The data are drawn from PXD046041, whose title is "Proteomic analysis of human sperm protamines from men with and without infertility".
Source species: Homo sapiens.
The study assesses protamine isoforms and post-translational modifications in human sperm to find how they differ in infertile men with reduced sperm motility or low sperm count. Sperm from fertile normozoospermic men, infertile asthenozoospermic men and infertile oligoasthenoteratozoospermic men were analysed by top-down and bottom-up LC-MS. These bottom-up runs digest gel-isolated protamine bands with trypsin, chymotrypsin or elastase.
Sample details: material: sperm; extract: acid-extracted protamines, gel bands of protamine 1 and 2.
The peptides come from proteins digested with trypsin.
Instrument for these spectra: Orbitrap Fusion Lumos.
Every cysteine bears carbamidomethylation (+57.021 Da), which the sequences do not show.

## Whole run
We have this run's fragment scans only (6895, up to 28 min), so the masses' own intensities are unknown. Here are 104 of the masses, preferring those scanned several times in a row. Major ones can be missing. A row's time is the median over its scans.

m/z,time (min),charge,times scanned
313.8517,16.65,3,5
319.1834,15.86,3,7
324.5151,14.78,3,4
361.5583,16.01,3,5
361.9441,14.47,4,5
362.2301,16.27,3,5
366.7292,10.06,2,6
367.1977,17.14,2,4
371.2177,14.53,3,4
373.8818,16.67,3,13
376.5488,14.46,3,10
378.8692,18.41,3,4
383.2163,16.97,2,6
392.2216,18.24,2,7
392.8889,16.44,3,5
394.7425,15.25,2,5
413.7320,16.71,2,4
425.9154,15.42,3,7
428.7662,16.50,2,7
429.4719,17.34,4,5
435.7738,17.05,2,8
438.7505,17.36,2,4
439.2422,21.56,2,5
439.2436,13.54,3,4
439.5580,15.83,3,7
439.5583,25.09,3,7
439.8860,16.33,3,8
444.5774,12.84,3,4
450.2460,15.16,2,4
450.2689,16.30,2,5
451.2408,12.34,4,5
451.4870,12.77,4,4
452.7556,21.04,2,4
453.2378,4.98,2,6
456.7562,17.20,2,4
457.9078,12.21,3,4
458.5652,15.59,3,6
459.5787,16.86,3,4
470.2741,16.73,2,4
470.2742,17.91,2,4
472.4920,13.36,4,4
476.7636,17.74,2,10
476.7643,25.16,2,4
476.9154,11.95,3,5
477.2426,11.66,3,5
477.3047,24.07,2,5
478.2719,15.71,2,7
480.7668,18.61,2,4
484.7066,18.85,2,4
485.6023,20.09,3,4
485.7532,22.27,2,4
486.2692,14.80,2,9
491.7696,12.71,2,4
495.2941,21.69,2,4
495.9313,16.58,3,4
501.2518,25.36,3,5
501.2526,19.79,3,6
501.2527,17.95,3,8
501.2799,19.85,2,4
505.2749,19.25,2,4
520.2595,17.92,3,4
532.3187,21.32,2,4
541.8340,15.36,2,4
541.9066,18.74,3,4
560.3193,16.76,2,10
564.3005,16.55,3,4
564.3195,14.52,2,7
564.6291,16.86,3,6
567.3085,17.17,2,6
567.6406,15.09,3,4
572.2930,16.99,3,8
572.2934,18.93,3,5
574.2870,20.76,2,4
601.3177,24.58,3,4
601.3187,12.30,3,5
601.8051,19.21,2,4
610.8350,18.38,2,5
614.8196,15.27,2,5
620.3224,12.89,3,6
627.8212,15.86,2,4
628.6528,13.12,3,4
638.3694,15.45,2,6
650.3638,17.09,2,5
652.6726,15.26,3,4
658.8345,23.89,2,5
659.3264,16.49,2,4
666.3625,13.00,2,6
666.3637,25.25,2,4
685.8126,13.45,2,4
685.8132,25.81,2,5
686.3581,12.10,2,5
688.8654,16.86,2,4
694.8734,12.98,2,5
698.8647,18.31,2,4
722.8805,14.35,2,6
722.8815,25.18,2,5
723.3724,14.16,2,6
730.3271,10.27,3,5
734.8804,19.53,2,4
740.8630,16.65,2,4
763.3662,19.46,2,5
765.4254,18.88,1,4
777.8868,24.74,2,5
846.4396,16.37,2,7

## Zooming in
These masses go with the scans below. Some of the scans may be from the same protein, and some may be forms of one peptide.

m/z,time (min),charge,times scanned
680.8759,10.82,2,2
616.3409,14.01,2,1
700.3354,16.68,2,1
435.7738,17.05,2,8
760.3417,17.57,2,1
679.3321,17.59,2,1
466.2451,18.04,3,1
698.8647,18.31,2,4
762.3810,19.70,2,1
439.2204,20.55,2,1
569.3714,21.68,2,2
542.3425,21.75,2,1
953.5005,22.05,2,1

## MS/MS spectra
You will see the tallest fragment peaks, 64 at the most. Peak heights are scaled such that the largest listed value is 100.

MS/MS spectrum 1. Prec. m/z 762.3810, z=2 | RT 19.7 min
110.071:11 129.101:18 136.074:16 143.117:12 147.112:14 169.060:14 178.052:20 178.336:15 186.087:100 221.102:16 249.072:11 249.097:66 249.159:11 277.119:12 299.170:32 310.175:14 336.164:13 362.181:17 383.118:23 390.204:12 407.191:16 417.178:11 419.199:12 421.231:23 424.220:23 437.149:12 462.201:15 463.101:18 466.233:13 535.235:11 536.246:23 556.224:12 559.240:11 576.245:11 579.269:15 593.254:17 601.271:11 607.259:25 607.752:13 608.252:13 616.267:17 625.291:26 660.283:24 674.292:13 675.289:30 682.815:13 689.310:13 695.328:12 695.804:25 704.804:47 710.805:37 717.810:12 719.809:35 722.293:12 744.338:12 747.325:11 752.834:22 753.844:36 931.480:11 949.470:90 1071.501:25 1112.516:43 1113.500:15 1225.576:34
Suggested sequence: GQILM(diox)PNIGYGSNK (0.40)
Fragment matches: y1 +K (147.112); y6 (625.291); y9 +PNI (949.470); y11 +LM(diox) (1225.576); b2 +GQ (186.087); b3 +I (299.170); y1-H2O (129.101); y9-H2O^2 (466.233); b2-NH3 (169.060); int. ILM(diox) (390.204); Y immonium (136.074)

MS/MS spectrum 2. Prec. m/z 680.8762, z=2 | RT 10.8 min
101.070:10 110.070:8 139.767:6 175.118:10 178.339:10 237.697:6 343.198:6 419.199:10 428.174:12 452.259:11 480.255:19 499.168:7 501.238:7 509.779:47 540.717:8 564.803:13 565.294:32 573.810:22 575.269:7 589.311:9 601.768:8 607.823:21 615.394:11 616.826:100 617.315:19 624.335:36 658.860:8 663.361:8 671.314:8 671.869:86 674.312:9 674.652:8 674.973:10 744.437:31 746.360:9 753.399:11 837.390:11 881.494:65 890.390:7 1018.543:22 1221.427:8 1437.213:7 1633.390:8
Suggested sequence: LTQHHEVNVRK (0.99)
Fragment matches: y5 (615.394); y6 +E (744.437); y7 +H (881.494); y8^2 +H (509.779); y9^2 +Q (573.810); y10^2 +T (624.335); b3 +LTQ (343.198); b4 +H (480.255); b5 +H (617.315); b6 +E (746.360); b10^2 (607.823); y9-H2O^2 (564.803); y9-NH3^2 (565.294); a4 (452.259); precursor-H2O^2 (671.869); Q immonium (101.070); H immonium (110.070)

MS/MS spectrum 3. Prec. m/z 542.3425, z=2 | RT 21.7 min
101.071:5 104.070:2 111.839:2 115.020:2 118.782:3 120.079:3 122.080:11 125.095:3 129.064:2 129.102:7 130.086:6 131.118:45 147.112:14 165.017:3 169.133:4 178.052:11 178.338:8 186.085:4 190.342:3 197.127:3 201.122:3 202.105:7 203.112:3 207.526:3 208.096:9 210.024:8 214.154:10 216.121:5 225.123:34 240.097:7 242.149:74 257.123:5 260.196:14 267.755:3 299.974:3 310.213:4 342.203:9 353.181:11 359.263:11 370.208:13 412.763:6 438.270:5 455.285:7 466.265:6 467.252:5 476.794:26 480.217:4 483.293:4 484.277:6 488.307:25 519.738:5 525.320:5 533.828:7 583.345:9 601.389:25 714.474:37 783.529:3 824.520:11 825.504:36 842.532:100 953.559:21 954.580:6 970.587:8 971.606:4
Suggested sequence: LQQLIEVLK (0.99)
Fragment matches: y1 +K (147.112); y2 +L (260.196); y3 +V (359.263); y4 +E (488.307); y5 +I (601.389); y6 +L (714.474); y7 +Q (842.532); y8 +Q (970.587); b2 +LQ (242.149); b3 +Q (370.208); b4 +L (483.293); y1-H2O (129.102); y1-NH3 (130.086); y7-H2O (824.520); y7-NH3 (825.504); y7-H2O^2 (412.763); y8-NH3 (953.559); y8-H2O^2 (476.794); b2-NH3 (225.123); b3-NH3 (353.181); b4-NH3 (466.265); a2 (214.154); precursor-NH3^2 (533.828); int. QQ (257.123); int. IEV (342.203); int. LIEV (455.285); int. QLIE (484.277); Q immonium (101.071)

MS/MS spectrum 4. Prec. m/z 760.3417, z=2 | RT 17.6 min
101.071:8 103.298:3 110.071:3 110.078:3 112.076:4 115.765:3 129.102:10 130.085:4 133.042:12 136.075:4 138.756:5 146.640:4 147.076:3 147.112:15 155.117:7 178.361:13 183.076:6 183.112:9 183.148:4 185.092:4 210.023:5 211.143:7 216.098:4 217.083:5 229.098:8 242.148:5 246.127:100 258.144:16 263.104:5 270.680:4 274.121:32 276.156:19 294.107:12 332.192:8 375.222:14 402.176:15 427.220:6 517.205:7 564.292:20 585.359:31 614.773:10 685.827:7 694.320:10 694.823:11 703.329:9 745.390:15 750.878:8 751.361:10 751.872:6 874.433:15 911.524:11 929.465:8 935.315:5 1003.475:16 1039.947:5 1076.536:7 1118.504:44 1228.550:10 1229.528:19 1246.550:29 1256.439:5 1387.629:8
Suggested sequence: CLQDEECPLVEK (0.99)
Fragment matches: y1 +K (147.112); y2 +E (276.156); y3 +V (375.222); y5 +PL (585.359); y6 +C (745.390); y7 +E (874.433); y8 +E (1003.475); y9 +D (1118.504); y10 +Q (1246.550); b2 +CL (274.121); b3 +Q (402.176); b4 +D (517.205); b7 +EEC (935.315); y1-H2O (129.102); y1-NH3 (130.085); y2-H2O (258.144); y10-H2O (1228.550); y10-NH3 (1229.528); y10-H2O^2 (614.773); a1 (133.042); a2 (246.127); int. PL-CO (183.148); int. PL (211.143); int. LQ (242.148); Q immonium (101.071)

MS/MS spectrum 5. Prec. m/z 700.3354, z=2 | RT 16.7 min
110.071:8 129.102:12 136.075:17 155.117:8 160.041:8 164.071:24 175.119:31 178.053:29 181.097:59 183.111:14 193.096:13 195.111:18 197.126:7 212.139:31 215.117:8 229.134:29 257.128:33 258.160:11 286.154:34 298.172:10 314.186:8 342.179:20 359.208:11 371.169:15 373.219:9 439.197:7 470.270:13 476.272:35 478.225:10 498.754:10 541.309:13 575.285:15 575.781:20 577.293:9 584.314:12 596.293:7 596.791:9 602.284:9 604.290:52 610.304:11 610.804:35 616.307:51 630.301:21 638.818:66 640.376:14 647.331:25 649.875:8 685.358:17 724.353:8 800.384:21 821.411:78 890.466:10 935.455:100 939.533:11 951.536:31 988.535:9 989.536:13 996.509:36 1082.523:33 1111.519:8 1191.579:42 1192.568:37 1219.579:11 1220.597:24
Suggested sequence: (ac)-M(ox)KFNPFVTSDR (0.95)
Fragment matches: y1 +R (175.119); y4 +TSD (478.225); y5 +V (577.293); y6 +F (724.353); y7 +P (821.411); y8 +N (935.455); y9 +F (1082.523)

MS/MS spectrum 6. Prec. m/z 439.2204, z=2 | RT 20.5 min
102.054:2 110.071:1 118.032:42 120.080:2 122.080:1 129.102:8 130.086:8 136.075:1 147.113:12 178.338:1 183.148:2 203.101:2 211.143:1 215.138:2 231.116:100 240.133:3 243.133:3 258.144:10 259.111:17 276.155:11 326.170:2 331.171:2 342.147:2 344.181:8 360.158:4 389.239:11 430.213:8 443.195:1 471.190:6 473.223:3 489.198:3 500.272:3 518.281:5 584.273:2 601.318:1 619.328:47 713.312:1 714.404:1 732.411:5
Suggested sequence: MVEELEK (0.99)
Fragment matches: y1 +K (147.113); y2 +E (276.155); y3 +L (389.239); y4 +E (518.281); b2 +MV (231.116); b3 +E (360.158); b4 +E (489.198); y1-H2O (129.102); y1-NH3 (130.086); y2-H2O (258.144); y4-H2O (500.272); b3-H2O (342.147); b4-H2O (471.190); b5-H2O (584.273); b6-H2O (713.312); precursor-H2O^2 (430.213); int. EL-CO (215.138); int. EL (243.133); E immonium (102.054)

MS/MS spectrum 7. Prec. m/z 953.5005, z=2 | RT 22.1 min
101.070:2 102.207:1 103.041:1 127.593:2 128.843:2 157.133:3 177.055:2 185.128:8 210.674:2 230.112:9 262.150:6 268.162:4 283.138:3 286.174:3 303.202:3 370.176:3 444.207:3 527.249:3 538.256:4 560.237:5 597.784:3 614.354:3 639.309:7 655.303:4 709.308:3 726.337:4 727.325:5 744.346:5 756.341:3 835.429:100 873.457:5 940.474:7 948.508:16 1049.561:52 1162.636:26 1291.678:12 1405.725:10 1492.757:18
Suggested sequence: LATQSNEITIPVTFESR (0.99)
Fragment matches: y2 +SR (262.150); y4 +FE (538.256); y5 +T (639.309); y7 +PV (835.429); y8 +I (948.508); y9 +T (1049.561); y10 +I (1162.636); y11 +E (1291.678); y12 +N (1405.725); y13 +S (1492.757); b2 +LA (185.128); b3 +T (286.174); b7 (744.346); b3-H2O (268.162); b7-H2O (726.337); b7-NH3 (727.325); b9-H2O (940.474); a2 (157.133); int. TQ (230.112); int. SNEI (444.207); Q immonium (101.070)

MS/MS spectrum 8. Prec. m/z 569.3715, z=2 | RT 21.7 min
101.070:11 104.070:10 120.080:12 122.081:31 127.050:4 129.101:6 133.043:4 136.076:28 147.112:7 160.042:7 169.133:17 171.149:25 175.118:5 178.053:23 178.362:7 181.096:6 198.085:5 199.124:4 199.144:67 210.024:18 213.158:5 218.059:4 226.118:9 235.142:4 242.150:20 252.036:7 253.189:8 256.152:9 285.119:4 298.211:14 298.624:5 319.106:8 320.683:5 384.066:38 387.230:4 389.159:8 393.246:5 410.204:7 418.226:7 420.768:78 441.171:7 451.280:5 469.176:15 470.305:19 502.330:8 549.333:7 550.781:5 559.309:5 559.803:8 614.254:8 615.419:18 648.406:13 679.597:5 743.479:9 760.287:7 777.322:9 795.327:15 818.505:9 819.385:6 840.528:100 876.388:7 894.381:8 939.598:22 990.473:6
Suggested sequence: VVVPQIIITR (0.99)
Fragment matches: y1 +R (175.118); y4 +IIT (502.330); y5 +I (615.419); y6 +Q (743.479); y7 +P (840.528); y7^2 (420.768); y8 +V (939.598); y8^2 (470.305); b2 +VV (199.144); b3 +V (298.211); a2 (171.149); int. PQ (226.118); int. QI (242.150); Q immonium (101.070)

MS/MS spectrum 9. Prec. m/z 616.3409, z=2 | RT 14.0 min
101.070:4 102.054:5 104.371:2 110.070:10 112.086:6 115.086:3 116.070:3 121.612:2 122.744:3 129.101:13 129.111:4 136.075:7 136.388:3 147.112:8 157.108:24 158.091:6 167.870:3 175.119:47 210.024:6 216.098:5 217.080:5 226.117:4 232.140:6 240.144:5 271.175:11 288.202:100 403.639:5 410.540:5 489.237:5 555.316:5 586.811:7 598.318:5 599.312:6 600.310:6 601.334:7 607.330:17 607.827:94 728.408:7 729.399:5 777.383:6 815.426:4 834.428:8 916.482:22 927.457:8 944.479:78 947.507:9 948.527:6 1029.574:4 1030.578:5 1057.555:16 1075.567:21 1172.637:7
Suggested sequence: RQLSSGVSEIR (0.99)
Fragment matches: y1 +R (175.119); y2 +I (288.202); y8 (834.428); y9 +L (947.507); y10 +Q (1075.567); b7 (728.408); b8 +S (815.426); b9 +E (944.479); b10 +I (1057.555); y1-H2O (157.108); y1-NH3 (158.091); y2-NH3 (271.175); y7-H2O (729.399); b9-NH3 (927.457); a1 (129.111); a9 (916.482); precursor-H2O^2 (607.330); precursor-NH3^2 (607.827); int. SE (217.080); Q immonium (101.070); E immonium (102.054); R-NH3 immonium (112.086)

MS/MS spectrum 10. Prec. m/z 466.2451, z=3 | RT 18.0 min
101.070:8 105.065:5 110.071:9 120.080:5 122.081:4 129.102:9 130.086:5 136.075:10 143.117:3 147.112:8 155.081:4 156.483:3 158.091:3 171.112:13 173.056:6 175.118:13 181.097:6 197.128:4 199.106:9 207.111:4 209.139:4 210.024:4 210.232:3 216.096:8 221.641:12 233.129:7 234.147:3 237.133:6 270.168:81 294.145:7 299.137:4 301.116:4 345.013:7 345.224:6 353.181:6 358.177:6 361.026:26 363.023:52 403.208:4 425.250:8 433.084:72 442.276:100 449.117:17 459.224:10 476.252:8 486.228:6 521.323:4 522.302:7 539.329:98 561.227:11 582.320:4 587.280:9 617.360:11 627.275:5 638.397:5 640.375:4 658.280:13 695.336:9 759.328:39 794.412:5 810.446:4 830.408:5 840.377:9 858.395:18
Suggested sequence: TPPYQGDVPPGIR (0.99)
Fragment matches: y1 +R (175.118); y3 +GI (345.224); y4 +P (442.276); y4^2 (221.641); y5 +P (539.329); y5^2 (270.168); y6 +V (638.397); y8 +GD (810.446); b2 +TP (199.106); b4 +PY (459.224); b5 +Q (587.280); b7 +GD (759.328); b8 +V (858.395); y1-NH3 (158.091); y4-NH3 (425.250); y5-NH3 (522.302); b2-H2O (181.097); b6-NH3 (627.275); a2 (171.112); a8 (830.408); int. PG (155.081); int. GD (173.056); int. VP (197.128); int. QGD (301.116); int. PPY (358.177); int. PYQGD (561.227); int. PPYQGD (658.280); Q immonium (101.070); Y immonium (136.075)

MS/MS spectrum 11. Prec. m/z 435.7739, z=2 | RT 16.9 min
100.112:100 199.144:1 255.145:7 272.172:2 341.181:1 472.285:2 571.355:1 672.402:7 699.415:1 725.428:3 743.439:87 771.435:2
Suggested sequence: no confident match

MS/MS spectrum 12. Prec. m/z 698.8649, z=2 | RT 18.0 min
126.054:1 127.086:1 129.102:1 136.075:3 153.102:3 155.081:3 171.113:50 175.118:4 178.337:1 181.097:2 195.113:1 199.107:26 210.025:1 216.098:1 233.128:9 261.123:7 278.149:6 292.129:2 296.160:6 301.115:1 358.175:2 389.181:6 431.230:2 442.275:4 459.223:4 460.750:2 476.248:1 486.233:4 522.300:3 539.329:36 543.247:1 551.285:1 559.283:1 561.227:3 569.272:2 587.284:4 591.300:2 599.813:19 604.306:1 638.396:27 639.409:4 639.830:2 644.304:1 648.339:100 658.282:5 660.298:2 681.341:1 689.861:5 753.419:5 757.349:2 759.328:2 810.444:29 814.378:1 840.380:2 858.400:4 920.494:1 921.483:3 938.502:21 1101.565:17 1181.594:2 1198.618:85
Same neutral mass as scan 10, at another charge and at about the same time. Shared peaks include that scan's b5, b7, b8, y1, y4, y5, y6 and y8.
Suggested sequence: TPPYQGDVPPGIR (0.99)
Fragment matches: y1 +R (175.118); y4 +PGI (442.275); y5 +P (539.329); y6 +V (638.396); y7 +D (753.419); y8 +G (810.444); y9 +Q (938.502); y10 +Y (1101.565); y10^2 (551.285); y11 +P (1198.618); y11^2 (599.813); y12^2 +P (648.339); b2 +TP (199.107); b3 +P (296.160); b4 +Y (459.223); b5 +Q (587.284); b6 +G (644.304); b7 +D (759.328); b8 +V (858.400); y5-NH3 (522.300); y9-H2O (920.494); y9-NH3 (921.483); y9-H2O^2 (460.750); y11-NH3 (1181.594); y11-NH3^2 (591.300); y12-NH3^2 (639.830); b2-H2O (181.097); b3-H2O (278.149); b5-H2O (569.272); b8-H2O (840.380); a2 (171.113); a4 (431.230); a5 (559.283); precursor-H2O^2 (689.861); int. PG-CO (127.086); int. PG (155.081); int. PP (195.113); int. PY-CO (233.128); int. PY (261.123); int. YQ (292.129); int. QGD (301.115); int. PPY (358.175); int. PYQ (389.181); int. PPYQ (486.233); int. PYQGD (561.227); int. PPYQGD (658.282); int. PYQGDV (660.298); Y immonium (136.075)

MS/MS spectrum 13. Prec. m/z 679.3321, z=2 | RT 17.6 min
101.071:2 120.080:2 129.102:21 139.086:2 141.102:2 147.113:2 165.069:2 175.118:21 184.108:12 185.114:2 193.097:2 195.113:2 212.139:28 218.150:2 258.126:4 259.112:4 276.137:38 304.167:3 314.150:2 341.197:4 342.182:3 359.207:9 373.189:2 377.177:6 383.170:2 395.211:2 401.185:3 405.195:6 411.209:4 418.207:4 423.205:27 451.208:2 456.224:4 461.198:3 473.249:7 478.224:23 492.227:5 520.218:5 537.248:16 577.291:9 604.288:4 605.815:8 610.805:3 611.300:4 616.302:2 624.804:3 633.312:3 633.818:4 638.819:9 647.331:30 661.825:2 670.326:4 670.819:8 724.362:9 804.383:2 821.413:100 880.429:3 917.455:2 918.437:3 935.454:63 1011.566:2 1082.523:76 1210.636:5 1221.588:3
Against scan 5, the neutral mass is about 42.01 Da lighter. Shared peaks include scan 5's y1, y4, y5, y6, y7, y8 and y9.
Suggested sequence: M(ox)KFNPFVTSDR (0.99)
Fragment matches: y1 +R (175.118); y3 +SD (377.177); y4 +T (478.224); y5 +V (577.291); y6 +F (724.362); y7 +P (821.413); y7^2 (411.209); y8 +N (935.454); y9 +F (1082.523); y10^2 +K (605.815); b2 +M(ox)K (276.137); b3 +F (423.205); b4 +N (537.248); b7 +PFV (880.429); y4-NH3 (461.198); y7-NH3 (804.383); y8-NH3 (918.437); b2-CH4SO (212.139); b2-H2O (258.126); b2-NH3 (259.112); b3-CH4SO (359.207); b3-H2O (405.195); b4-CH4SO (473.249); b4-NH3 (520.218); a3 (395.211); precursor-CH4SO^2 (647.331); precursor-H2O^2 (670.326); precursor-NH3^2 (670.819); F immonium (120.080)

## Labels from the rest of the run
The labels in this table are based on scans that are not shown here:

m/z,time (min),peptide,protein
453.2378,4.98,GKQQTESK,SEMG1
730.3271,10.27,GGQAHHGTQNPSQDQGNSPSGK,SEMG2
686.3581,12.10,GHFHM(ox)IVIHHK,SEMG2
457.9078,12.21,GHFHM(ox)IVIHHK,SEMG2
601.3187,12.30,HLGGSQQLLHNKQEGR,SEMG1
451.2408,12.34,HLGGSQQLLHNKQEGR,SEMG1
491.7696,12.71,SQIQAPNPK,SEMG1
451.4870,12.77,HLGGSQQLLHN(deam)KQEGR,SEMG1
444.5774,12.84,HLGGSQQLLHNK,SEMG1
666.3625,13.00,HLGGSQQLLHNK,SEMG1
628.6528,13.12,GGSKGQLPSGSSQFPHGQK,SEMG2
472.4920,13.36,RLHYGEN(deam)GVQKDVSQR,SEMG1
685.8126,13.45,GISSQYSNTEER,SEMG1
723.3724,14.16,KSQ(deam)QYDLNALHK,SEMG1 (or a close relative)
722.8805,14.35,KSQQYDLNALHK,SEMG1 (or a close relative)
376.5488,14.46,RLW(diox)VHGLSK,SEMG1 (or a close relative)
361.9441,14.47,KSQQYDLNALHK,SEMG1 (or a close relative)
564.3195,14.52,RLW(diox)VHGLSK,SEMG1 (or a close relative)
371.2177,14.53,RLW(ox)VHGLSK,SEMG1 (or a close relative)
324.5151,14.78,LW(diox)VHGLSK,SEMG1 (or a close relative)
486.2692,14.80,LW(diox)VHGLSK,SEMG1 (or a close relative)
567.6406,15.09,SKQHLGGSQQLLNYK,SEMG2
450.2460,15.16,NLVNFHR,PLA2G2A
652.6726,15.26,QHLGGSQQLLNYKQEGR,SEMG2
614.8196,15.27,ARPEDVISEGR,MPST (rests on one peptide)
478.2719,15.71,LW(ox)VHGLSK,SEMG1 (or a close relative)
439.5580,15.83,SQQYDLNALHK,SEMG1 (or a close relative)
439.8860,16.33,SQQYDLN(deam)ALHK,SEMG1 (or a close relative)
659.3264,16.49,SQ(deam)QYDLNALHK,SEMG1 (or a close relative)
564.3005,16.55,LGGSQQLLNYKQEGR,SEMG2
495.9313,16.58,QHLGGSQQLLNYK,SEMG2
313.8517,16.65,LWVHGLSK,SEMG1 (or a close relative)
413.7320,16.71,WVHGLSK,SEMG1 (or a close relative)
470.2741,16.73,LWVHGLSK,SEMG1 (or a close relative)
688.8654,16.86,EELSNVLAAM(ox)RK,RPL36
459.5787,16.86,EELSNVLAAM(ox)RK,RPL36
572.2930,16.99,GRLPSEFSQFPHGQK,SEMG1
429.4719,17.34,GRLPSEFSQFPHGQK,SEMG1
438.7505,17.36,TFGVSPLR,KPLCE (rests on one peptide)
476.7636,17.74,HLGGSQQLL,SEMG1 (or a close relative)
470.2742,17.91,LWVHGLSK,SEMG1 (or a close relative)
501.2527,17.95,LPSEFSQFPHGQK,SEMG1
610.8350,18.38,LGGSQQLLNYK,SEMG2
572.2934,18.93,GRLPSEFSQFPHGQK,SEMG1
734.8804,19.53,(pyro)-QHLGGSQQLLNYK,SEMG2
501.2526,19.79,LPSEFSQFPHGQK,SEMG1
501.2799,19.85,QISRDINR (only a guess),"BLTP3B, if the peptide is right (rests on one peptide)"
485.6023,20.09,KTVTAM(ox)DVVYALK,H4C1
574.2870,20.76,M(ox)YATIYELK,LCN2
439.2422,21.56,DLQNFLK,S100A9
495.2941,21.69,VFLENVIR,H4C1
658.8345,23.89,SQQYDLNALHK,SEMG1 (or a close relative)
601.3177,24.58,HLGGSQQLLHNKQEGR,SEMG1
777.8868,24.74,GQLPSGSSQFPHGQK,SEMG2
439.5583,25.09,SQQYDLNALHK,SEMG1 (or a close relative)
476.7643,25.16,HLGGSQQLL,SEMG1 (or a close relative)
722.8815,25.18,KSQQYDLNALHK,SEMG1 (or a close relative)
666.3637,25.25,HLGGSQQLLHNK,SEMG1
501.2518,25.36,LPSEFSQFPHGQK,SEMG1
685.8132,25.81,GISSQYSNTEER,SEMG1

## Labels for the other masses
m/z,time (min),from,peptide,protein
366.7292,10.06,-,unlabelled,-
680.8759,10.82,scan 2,LTQHHEVNVRK,H1-6
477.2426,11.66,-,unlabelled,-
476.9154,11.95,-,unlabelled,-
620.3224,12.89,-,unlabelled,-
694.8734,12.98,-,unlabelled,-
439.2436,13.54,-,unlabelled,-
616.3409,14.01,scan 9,RQLSSGVSEIR,HSPB1
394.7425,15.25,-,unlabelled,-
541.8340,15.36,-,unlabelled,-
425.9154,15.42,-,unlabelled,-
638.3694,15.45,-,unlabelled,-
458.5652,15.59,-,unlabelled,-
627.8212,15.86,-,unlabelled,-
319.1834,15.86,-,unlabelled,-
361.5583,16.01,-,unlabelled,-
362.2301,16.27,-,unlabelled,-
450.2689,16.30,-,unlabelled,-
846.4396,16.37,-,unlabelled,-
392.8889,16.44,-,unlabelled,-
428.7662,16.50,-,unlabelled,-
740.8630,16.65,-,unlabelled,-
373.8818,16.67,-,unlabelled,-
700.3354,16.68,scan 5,(ac)-M(ox)KFNPFVTSDR,RPL26 (or a close relative)
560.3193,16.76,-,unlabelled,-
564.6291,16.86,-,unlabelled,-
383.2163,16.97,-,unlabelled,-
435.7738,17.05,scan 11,unlabelled,-
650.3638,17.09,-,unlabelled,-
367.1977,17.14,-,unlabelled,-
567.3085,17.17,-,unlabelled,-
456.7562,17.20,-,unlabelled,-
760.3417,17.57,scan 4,CLQDEECPLVEK,WFDC8
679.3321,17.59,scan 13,M(ox)KFNPFVTSDR,RPL26 (or a close relative)
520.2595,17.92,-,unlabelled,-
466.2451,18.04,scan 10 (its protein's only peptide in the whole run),TPPYQGDVPPGIR,SPAG11B (rests on one peptide)
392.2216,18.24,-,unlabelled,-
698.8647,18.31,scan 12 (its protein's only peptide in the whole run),TPPYQGDVPPGIR,SPAG11B (rests on one peptide)
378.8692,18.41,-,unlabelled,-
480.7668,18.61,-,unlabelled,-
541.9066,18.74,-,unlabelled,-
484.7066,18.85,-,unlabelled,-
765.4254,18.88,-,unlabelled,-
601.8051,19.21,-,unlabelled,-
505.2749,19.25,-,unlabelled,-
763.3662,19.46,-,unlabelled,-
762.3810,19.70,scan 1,GQILM(diox)PNIGYGSNK (only a guess),"RPL32, if the peptide is right"
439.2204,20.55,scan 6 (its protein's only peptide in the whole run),MVEELEK,KARS1 (rests on one peptide)
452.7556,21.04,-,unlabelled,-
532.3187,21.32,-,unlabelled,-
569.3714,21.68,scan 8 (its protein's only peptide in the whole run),VVVPQIIITR,SPATA33 (rests on one peptide)
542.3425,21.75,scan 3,LQQLIEVLK,ACR
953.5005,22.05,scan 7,LATQSNEITIPVTFESR,HSPB1
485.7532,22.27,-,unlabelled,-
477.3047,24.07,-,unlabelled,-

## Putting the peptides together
- Scans 7 and 9: 2 peptides of Heat shock protein beta-1 (HSPB1, P04792). These scans cover residues 79-89 and 172-188 of its 205 residues.